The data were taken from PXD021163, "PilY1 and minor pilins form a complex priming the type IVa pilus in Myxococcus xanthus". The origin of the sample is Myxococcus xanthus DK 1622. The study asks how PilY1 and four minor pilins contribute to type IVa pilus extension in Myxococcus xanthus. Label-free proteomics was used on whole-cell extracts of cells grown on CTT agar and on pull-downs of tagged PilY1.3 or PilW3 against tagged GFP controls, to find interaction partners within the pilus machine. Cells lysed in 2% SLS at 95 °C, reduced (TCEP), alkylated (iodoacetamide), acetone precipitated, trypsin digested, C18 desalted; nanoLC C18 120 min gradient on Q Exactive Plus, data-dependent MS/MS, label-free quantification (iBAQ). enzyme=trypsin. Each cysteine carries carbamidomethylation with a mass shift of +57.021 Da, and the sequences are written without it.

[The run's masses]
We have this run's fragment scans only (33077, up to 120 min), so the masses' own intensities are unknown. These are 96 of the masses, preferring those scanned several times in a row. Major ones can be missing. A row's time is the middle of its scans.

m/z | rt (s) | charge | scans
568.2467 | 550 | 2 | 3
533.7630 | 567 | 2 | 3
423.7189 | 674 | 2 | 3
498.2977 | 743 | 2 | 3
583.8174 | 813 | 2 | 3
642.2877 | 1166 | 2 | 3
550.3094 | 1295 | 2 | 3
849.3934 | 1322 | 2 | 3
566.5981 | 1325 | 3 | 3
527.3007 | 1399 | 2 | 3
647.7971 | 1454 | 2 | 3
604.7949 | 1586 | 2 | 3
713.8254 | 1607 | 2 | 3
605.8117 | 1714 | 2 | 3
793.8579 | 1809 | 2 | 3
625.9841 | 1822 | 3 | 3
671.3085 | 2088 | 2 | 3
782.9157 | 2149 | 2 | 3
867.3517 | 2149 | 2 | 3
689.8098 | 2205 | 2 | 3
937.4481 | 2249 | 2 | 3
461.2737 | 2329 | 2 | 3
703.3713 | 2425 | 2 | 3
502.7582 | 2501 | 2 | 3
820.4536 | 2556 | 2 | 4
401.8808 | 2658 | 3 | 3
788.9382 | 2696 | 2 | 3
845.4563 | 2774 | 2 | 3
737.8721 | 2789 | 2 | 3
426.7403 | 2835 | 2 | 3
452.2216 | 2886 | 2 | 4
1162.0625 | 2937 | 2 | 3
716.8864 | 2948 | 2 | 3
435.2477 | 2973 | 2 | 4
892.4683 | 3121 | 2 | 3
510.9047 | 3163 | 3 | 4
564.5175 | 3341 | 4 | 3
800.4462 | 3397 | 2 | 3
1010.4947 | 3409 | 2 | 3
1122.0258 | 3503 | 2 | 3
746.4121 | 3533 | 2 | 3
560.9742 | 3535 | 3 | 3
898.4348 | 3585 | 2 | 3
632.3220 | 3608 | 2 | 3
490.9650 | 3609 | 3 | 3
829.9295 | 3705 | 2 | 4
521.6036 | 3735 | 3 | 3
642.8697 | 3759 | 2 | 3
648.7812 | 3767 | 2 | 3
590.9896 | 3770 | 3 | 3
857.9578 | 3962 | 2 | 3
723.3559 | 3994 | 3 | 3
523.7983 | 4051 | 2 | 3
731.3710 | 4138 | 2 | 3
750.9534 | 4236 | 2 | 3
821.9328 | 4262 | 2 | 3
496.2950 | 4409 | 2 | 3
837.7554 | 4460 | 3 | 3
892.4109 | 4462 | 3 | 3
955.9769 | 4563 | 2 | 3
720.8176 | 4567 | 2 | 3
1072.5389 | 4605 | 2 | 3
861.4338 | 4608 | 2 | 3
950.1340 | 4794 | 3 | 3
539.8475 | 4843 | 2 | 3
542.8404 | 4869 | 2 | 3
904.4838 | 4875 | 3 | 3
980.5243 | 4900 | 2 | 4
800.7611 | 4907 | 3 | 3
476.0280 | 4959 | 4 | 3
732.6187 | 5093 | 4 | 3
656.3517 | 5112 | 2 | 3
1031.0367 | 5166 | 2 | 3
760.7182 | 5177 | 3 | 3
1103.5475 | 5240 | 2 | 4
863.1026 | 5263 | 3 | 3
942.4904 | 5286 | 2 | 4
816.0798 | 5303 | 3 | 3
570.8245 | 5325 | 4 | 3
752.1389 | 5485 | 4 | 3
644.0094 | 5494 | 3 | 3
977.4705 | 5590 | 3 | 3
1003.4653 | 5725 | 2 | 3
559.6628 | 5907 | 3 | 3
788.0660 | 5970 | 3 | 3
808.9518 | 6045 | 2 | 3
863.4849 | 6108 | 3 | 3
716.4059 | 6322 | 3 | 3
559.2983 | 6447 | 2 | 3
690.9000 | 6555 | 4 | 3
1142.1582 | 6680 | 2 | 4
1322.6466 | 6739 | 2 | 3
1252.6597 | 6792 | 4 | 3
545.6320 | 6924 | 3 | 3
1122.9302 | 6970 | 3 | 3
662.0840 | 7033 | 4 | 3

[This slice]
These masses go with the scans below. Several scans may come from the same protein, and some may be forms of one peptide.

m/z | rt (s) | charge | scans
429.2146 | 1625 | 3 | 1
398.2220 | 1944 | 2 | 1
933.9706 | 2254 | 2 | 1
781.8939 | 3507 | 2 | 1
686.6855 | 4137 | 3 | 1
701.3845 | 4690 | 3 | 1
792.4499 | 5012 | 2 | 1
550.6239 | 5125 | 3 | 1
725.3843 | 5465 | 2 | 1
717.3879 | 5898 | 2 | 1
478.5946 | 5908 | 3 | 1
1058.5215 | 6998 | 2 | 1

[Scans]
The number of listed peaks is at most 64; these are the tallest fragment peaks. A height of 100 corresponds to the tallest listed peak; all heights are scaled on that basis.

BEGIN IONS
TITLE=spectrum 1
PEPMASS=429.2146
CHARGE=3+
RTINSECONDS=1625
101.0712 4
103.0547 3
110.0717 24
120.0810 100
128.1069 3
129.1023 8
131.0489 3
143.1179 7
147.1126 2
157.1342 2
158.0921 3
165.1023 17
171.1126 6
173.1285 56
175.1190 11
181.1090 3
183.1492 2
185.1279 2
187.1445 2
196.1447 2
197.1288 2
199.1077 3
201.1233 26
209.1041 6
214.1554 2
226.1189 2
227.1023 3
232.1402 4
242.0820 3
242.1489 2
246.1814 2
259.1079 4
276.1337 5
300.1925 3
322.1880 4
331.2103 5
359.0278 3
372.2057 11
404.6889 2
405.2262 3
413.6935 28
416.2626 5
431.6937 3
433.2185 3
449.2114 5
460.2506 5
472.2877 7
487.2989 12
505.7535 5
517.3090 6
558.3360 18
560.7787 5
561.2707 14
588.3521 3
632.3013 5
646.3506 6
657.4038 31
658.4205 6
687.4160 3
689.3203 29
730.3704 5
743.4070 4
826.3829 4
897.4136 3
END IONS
Potential peptides:
* FQLAHGGDEVGR	high
Explained peaks: 120.0810 -> imm(F); 689.3203 -> y7; 413.6935 -> b8++; 110.0717 -> imm(H); 561.2707 -> y11-NH3++; 175.1190 -> y1; 209.1041 -> internal-AH; 449.2114 -> y9++; 276.1337 -> b2; 460.2506 -> b4; 331.2103 -> y3; 505.7535 -> y10++; 632.3013 -> y6; 560.7787 -> y11-H2O++; 826.3829 -> b8; 322.1880 -> internal-LAH; 232.1402 -> y2; 101.0712 -> imm(Q); 259.1079 -> b2-NH3; 897.4136 -> y9; 158.0921 -> y1-NH3; 181.1090 -> internal-AH-CO; 157.1342 -> internal-LA-CO; 214.1554 -> internal-QL-CO; 242.1489 -> internal-QL; 185.1279 -> internal-LA; 404.6889 -> b8-H2O++
Probable co-eluting peptide: TVVAAGLAR (2+, m/z 429.26): 201.1233 -> b2; 300.1925 -> b3; 416.2626 -> y4; 487.2989 -> y5; 558.3360 -> y6; 657.4038 -> y7

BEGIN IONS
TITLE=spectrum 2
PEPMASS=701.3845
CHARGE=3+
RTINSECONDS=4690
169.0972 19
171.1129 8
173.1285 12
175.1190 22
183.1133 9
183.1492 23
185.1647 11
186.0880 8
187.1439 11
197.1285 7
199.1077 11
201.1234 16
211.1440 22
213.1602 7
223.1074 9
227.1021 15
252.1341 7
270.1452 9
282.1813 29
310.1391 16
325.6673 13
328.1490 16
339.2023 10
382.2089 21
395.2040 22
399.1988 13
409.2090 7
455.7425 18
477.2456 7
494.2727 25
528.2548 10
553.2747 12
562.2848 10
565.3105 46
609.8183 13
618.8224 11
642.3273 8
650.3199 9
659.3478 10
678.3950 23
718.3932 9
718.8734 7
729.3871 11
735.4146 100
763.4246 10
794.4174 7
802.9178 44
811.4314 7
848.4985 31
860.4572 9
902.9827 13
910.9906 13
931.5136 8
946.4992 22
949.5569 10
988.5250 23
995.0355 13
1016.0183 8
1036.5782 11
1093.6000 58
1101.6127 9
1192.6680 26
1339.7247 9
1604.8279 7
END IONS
Potential peptides:
* LPATVGSHFVGSTLGIAVGYR	high
Explained peaks: 735.4146 -> y7; 1093.6000 -> y11; 565.3105 -> y5; 848.4985 -> y8; 282.1813 -> b3; 1192.6680 -> y12; 494.2727 -> y4; 678.3950 -> y6; 183.1492 -> a2; 211.1440 -> b2; 175.1190 -> y1; 395.2040 -> y3; 946.4992 -> y19++; 382.2089 -> b8++; 169.0972 -> internal-PA; 455.7425 -> b9++; 201.1234 -> internal-TV; 995.0355 -> y20++; 910.9906 -> y18++; 173.1285 -> internal-TV-CO; 1036.5782 -> y10; 618.8224 -> b13-H2O++; 860.4572 -> y17++; 183.1133 -> internal-TV-H2O; 718.3932 -> y7-NH3; 270.1452 -> internal-PAT; 1339.7247 -> y13; 171.1129 -> internal-LG; 252.1341 -> internal-PAT-H2O; 477.2456 -> y4-NH3

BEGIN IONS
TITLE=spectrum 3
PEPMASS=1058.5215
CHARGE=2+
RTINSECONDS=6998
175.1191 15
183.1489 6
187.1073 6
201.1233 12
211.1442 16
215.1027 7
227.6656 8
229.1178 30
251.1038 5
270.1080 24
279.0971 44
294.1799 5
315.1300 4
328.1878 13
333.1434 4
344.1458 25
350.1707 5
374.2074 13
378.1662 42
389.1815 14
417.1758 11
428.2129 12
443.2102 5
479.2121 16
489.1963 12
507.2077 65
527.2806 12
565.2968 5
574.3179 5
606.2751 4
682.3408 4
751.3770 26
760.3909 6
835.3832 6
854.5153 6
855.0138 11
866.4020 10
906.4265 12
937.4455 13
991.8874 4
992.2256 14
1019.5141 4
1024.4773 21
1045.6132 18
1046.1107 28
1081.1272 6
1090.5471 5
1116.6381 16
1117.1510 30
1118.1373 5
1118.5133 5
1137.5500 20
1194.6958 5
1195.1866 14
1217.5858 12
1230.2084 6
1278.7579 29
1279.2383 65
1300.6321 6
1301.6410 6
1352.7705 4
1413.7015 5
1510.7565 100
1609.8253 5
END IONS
Potential peptides:
* YDVEVPLYLSADWGDVFK	high
Explained peaks: 1510.7565 -> y13; 507.2077 -> b4; 279.0971 -> b2; 378.1662 -> b3; 229.1178 -> internal-VE; 751.3770 -> y6; 344.1458 -> internal-DVE; 1024.4773 -> y9; 1137.5500 -> y10; 211.1442 -> internal-PL; 479.2121 -> a4; 374.2074 -> internal-PLY; 328.1878 -> internal-VEV; 937.4455 -> y8; 201.1233 -> internal-LS; 489.1963 -> b4-H2O; 866.4020 -> y7; 215.1027 -> internal-DV; 187.1073 -> internal-DV-CO; 183.1489 -> internal-PL-CO; 1413.7015 -> y12; 294.1799 -> y2; 1609.8253 -> y14; 565.2968 -> y5; 350.1707 -> a3; 251.1038 -> a2; 443.2102 -> internal-DVEV; 606.2751 -> b5

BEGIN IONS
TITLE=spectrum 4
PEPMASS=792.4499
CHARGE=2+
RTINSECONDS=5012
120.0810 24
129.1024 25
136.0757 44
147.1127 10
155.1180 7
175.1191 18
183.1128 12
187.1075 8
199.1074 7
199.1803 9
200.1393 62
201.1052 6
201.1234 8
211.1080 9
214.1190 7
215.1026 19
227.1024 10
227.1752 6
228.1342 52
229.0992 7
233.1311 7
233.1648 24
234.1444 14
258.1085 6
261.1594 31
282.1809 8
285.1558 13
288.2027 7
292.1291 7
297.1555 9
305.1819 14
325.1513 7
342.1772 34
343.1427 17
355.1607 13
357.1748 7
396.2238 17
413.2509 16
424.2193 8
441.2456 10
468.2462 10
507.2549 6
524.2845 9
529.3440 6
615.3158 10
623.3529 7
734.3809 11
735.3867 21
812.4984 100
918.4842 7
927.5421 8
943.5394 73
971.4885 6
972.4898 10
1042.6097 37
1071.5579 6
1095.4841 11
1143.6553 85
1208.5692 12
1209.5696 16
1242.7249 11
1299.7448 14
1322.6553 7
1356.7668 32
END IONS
Potential peptides:
* NLGGVTVMPSVGLAIR	high
Explained peaks: 812.4984 -> y8; 1143.6553 -> y11; 943.5394 -> y9; 200.1393 -> a2; 228.1342 -> b2; 1042.6097 -> y10; 342.1772 -> b4; 1356.7668 -> y14; 175.1191 -> y1; 413.2509 -> a5; 1299.7448 -> y13; 285.1558 -> b3; 183.1128 -> internal-VT-H2O; 1242.7249 -> y12; 441.2456 -> b5; 524.2845 -> b6-H2O; 211.1080 -> b2-NH3; 424.2193 -> b5-NH3; 187.1075 -> internal-SV; 201.1234 -> internal-VT; 623.3529 -> b7-H2O; 325.1513 -> b4-NH3; 288.2027 -> y2; 229.0992 -> internal-MP; 214.1190 -> internal-GGV; 201.1052 -> internal-MP-CO; 529.3440 -> y5
Probable co-eluting peptide: VDVPMNPEQYQVEQVFYASK (3+, m/z 791.05): 147.1127 -> y1; 215.1026 -> b2; 234.1444 -> y2; 305.1819 -> y3; 468.2462 -> y4; 615.3158 -> y5; 971.4885 -> y8

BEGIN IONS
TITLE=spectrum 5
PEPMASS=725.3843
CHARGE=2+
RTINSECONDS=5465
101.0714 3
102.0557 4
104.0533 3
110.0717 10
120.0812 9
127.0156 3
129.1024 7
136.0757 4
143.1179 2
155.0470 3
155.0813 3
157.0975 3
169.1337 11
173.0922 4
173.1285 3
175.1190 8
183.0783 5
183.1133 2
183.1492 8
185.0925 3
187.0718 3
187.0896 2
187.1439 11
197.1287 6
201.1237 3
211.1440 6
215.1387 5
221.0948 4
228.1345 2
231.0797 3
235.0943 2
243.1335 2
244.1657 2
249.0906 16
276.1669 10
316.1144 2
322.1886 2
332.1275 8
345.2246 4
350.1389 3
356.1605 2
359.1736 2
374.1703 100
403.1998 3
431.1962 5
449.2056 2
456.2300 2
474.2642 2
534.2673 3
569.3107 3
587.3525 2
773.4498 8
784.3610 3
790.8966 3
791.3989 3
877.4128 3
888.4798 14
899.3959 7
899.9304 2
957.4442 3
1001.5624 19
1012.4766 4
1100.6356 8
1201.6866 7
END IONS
Potential peptides:
* M[+15.9949]TTVIDSVLEGLR	high
Explained peaks: 1001.5624 -> y9; 249.0906 -> b2; 888.4798 -> y8; 773.4498 -> y7; 332.1275 -> b3-H2O; 1100.6356 -> y10; 175.1190 -> y1; 1201.6866 -> y11; 431.1962 -> b4-H2O; 345.2246 -> y3; 221.0948 -> a2; 102.0557 -> imm(E); 185.0925 -> b2-CH4SO; 231.0797 -> b2-H2O; 350.1389 -> b3; 104.0533 -> imm(M); 587.3525 -> y5; 474.2642 -> y4; 449.2056 -> b4

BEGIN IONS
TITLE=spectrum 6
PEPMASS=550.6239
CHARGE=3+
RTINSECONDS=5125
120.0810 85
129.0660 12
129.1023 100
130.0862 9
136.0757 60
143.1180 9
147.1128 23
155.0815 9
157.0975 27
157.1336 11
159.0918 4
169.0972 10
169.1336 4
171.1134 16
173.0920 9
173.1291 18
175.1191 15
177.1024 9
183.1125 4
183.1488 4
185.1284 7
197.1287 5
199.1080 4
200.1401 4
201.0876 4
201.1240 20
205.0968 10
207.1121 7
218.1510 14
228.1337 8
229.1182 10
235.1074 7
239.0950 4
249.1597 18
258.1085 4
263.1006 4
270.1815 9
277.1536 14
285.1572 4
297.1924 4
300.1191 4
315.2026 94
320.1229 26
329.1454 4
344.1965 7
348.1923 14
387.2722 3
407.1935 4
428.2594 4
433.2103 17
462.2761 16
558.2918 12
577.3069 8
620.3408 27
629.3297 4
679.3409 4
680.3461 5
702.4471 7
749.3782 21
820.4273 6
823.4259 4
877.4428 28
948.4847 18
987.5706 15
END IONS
Potential peptides:
* GVIGFDLAGAEASFPAK	high
Explained peaks: 129.1023 -> a2; 315.2026 -> y3; 120.0810 -> imm(F); 877.4428 -> y9; 157.0975 -> b2; 620.3408 -> y6; 320.1229 -> internal-GFD; 147.1128 -> y1; 749.3782 -> y7; 201.1240 -> y2-NH3; 948.4847 -> y10; 433.2103 -> internal-IGFD; 462.2761 -> y4; 171.1134 -> internal-IG; 218.1510 -> y2; 129.0660 -> internal-AG; 157.1336 -> internal-LA-CO; 205.0968 -> internal-GF; 229.1182 -> internal-DL; 169.0972 -> internal-PA; 173.0920 -> internal-AE-CO; 177.1024 -> internal-GF-CO; 143.1180 -> internal-IG-CO; 130.0862 -> y1-NH3; 270.1815 -> b3; 235.1074 -> internal-SF; 207.1121 -> internal-SF-CO; 185.1284 -> internal-LA; 820.4273 -> y8; 201.0876 -> internal-AE; 297.1924 -> y3-H2O; 263.1006 -> internal-FD; 258.1085 -> internal-GAE; 329.1454 -> internal-AGAE; 200.1401 -> y2-H2O

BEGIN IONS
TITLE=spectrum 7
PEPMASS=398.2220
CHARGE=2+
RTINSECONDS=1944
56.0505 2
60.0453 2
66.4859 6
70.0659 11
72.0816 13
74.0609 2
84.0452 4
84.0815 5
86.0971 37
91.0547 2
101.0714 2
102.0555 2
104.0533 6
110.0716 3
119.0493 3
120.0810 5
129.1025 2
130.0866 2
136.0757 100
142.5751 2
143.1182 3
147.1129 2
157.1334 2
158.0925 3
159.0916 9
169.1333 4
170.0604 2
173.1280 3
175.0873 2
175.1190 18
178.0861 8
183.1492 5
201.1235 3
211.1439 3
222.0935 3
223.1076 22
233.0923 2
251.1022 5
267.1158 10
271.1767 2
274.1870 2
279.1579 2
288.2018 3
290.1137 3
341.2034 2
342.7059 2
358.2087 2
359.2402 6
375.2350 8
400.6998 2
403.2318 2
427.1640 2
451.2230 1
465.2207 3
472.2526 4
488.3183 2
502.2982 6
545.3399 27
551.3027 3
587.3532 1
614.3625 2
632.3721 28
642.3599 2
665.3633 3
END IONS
Potential peptides:
* YSGISLR	high
Explained peaks: 136.0757 -> imm(Y); 86.0971 -> imm(L/I); 632.3721 -> y6; 545.3399 -> y5; 223.1076 -> a2; 175.1190 -> y1; 375.2350 -> y3; 251.1022 -> b2; 288.2018 -> y2; 201.1235 -> internal-IS; 290.1137 -> b3-H2O; 158.0925 -> y1-NH3; 173.1280 -> internal-IS-CO; 488.3183 -> y4; 358.2087 -> y3-NH3; 271.1767 -> y2-NH3; 60.0453 -> imm(S); 614.3625 -> y6-H2O; 233.0923 -> b2-H2O

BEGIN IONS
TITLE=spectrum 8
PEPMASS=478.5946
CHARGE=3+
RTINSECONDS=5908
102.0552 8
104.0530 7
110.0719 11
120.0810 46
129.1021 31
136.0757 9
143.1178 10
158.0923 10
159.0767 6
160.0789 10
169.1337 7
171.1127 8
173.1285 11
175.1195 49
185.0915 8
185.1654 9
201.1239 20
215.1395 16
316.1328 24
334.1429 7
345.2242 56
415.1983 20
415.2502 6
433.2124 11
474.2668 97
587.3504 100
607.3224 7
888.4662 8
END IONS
Compared with scan 5, this peptide measures about 15.99 Da lighter. The peaks in common include scan 5's y1, y3, y4 and y5. Shifted by that mass: scan 5's b3 to 334.1429, b4 to 433.2124.
Potential peptides:
* MTTVIDSVLEGLR	high
Explained peaks: 587.3504 -> y5; 474.2668 -> y4; 345.2242 -> y3; 175.1195 -> y1; 316.1328 -> b3-H2O; 201.1239 -> internal-TV; 415.1983 -> b4-H2O; 173.1285 -> internal-TV-CO; 433.2124 -> b4; 158.0923 -> y1-NH3; 143.1178 -> internal-GL-CO; 171.1127 -> internal-GL; 102.0552 -> imm(E); 334.1429 -> b3; 104.0530 -> imm(M)

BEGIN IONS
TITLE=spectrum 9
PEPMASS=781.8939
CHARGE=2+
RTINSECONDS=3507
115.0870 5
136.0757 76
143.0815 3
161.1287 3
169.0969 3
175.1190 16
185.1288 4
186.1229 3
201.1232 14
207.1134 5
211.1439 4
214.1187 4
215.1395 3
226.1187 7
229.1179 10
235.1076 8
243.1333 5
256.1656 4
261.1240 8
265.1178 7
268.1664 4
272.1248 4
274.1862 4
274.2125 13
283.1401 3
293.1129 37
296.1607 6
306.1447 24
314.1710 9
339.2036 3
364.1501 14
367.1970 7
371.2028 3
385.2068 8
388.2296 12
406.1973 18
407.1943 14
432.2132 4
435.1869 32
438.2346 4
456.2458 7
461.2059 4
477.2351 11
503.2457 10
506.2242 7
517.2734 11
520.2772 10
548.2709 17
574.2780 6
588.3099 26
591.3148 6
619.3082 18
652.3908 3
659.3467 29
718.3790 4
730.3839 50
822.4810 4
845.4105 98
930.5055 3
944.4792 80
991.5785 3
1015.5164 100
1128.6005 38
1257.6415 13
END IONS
Potential peptides:
* AAYELAVDAAAENVR	high
Explained peaks: 1015.5164 -> y10; 845.4105 -> y8; 944.4792 -> y9; 136.0757 -> imm(Y); 730.3839 -> y7; 1128.6005 -> y11; 293.1129 -> internal-YE; 435.1869 -> b4; 659.3467 -> y6; 588.3099 -> y5; 306.1447 -> b3; 406.1973 -> internal-YEL; 619.3082 -> b6; 548.2709 -> b5; 175.1190 -> y1; 364.1501 -> internal-AYE; 407.1943 -> a4; 1257.6415 -> y12; 388.2296 -> y3; 517.2734 -> y4; 477.2351 -> internal-AYEL; 520.2772 -> a5; 314.1710 -> internal-ELA; 235.1076 -> internal-AY; 265.1178 -> internal-YE-CO; 296.1607 -> internal-ELA-H2O; 591.3148 -> a6; 243.1333 -> internal-EL; 115.0870 -> a2; 207.1134 -> internal-AY-CO; 185.1288 -> internal-LA; 718.3790 -> b7; 274.1862 -> y2; 214.1187 -> internal-NV; 272.1248 -> internal-AAE; 215.1395 -> internal-EL-CO; 371.2028 -> y3-NH3; 143.0815 -> b2; 186.1229 -> internal-NV-CO

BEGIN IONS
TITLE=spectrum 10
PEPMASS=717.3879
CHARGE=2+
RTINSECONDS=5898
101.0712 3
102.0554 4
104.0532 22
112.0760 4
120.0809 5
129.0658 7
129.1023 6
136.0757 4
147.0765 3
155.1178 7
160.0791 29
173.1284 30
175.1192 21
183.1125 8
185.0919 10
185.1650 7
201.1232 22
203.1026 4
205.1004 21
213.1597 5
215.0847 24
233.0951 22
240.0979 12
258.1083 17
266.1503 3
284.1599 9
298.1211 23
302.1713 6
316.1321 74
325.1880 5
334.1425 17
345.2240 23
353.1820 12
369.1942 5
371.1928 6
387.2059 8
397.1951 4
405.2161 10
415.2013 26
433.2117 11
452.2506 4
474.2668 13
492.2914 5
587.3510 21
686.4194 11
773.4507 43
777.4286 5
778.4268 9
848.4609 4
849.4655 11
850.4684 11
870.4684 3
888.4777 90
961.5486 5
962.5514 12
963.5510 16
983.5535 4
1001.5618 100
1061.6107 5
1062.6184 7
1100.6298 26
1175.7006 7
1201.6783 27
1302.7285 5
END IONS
Same neutral mass as scan 8, at another charge and at about the same time. Recurring here: scan 8's b3, b4, y1, y3, y4 and y5.
Potential peptides:
* MTTVIDSVLEGLR	high
Explained peaks: 1001.5618 -> y9; 888.4777 -> y8; 316.1321 -> b3-H2O; 773.4507 -> y7; 173.1284 -> internal-TV-CO; 1201.6783 -> y11; 415.2013 -> b4-H2O; 1100.6298 -> y10; 215.0847 -> b2-H2O; 345.2240 -> y3; 104.0532 -> imm(M); 233.0951 -> b2; 201.1232 -> internal-TV; 587.3510 -> y5; 205.1004 -> a2; 175.1192 -> y1; 334.1425 -> b3; 474.2668 -> y4; 433.2117 -> b4; 686.4194 -> y6; 185.0919 -> internal-TT-H2O; 405.2161 -> a4; 284.1599 -> internal-TTV-H2O; 183.1125 -> internal-TV-H2O; 185.1650 -> internal-VI-CO; 302.1713 -> internal-TTV; 213.1597 -> internal-VI; 1302.7285 -> y12; 102.0554 -> imm(E); 983.5535 -> y9-H2O; 203.1026 -> internal-TT; 870.4684 -> y8-H2O
Probable co-eluting peptide: EQLVLAGLDAFVR (2+, m/z 715.91): 258.1083 -> b2; 371.1928 -> b3; 492.2914 -> y4; 777.4286 -> y7; 848.4609 -> y8; 961.5486 -> y9

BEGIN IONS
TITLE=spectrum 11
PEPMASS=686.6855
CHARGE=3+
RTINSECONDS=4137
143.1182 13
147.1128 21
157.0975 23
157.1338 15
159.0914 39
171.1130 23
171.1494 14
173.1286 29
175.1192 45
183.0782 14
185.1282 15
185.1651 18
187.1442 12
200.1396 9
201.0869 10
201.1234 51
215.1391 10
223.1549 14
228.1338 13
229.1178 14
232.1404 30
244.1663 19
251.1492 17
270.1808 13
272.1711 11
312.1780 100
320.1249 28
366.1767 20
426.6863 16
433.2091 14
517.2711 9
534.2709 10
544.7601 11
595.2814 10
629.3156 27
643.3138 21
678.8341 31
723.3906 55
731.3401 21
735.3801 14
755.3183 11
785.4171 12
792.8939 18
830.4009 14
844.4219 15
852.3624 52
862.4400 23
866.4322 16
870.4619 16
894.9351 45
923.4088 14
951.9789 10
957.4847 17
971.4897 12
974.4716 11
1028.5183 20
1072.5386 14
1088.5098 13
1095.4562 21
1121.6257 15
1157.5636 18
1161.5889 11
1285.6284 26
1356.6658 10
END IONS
Compared with scan 6, this peptide measures about 408.18 Da heavier. Recurring here: that scan's b2 and b3. Shifted by that mass: that scan's y3 to 723.3906 (y6 here), y4 to 870.4619 (y7 here), y6 to 1028.5183 (y9 here), y7 to 1157.5636 (y10 here), y9 to 1285.6284 (y12 here).
Potential peptides:
* GVIGFDLAGAEASFPAKDHR	high
Explained peaks: 312.1780 -> y2; 723.3906 -> y6; 894.9351 -> y17++; 175.1192 -> y1; 678.8341 -> y13++; 320.1249 -> internal-GFD; 1285.6284 -> y12; 157.0975 -> b2; 643.3138 -> y12++; 1028.5183 -> y9; 1157.5636 -> y10; 792.8939 -> y15++; 957.4847 -> y8; 870.4619 -> y7; 866.4322 -> y16++; 433.2091 -> internal-IGFD; 735.3801 -> y14++; 270.1808 -> b3; 1356.6658 -> y13

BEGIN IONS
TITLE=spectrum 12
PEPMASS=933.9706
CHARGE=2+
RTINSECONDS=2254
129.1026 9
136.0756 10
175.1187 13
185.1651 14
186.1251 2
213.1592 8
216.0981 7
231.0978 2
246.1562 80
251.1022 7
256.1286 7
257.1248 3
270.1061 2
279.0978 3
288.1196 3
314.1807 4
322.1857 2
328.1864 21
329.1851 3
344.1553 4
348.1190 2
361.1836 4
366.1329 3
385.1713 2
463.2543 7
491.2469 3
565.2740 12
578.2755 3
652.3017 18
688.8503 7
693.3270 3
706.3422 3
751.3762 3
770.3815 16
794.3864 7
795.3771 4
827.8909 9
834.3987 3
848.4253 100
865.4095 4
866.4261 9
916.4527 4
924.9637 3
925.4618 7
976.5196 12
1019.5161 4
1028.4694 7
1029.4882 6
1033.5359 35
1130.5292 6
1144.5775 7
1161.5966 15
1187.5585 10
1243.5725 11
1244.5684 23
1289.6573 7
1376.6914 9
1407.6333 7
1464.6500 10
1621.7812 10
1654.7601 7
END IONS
Potential peptides:
* LVDYSQQGKPVSGFDAR	high
Explained peaks: 848.4253 -> y8; 246.1562 -> y2; 1033.5359 -> y10; 328.1864 -> b3; 652.3017 -> y6; 770.3815 -> y14++; 1161.5966 -> y11; 185.1651 -> a2; 175.1187 -> y1; 976.5196 -> y9; 565.2740 -> y5; 1621.7812 -> b15; 136.0756 -> imm(Y); 827.8909 -> y15++; 1376.6914 -> y13; 213.1592 -> b2; 1654.7601 -> y15; 925.4618 -> prec-NH3++; 463.2543 -> a4; 1144.5775 -> y11-NH3; 251.1022 -> internal-YS; 216.0981 -> internal-SQ; 1289.6573 -> y12; 688.8503 -> y13++; 1019.5161 -> b9; 344.1553 -> y3-NH3; 361.1836 -> y3; 314.1807 -> internal-QGK; 751.3762 -> y7; 924.9637 -> prec-H2O++; 279.0978 -> internal-DY; 706.3422 -> b6; 491.2469 -> b4; 834.3987 -> b7; 578.2755 -> b5; 257.1248 -> internal-QQ; 186.1251 -> internal-GK

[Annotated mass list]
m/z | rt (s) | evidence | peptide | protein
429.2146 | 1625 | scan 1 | FQLAHGGDEVGR | Lipoprotein (Q1D5D6)
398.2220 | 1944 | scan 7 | YSGISLR | Lipoprotein (Q1D5D6)
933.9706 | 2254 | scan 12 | LVDYSQQGKPVSGFDAR | Lipoprotein (Q1D5D6)
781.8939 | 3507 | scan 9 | AAYELAVDAAAENVR | add
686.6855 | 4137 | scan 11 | GVIGFDLAGAEASFPAKDHR | add
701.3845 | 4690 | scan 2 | LPATVGSHFVGSTLGIAVGYR | Lipoprotein (Q1D5D6)
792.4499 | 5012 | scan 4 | NLGGVTVMPSVGLAIR | Lipoprotein (Q1D5D6)
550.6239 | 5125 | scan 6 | GVIGFDLAGAEASFPAK | add
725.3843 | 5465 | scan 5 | M[+15.9949]TTVIDSVLEGLR | add
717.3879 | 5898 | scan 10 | MTTVIDSVLEGLR | add
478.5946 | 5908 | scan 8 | MTTVIDSVLEGLR | add
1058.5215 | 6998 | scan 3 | YDVEVPLYLSADWGDVFK | Lipoprotein (Q1D5D6)

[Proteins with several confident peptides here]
- Scans 1, 2, 3, 4, 7 and 12: 6 peptides of Lipoprotein (MXAN_3957, Q1D5D6). These scans cover residues 116-122, 127-138, 179-196, 214-251 and 276-291 of its 303 residues.
- Scans 5, 6, 8, 9, 10 and 11: 4 peptides of adenosine deaminase (add, Q1DC52). These scans cover residues 82-96, 114-126 and 165-184 of its 355 residues.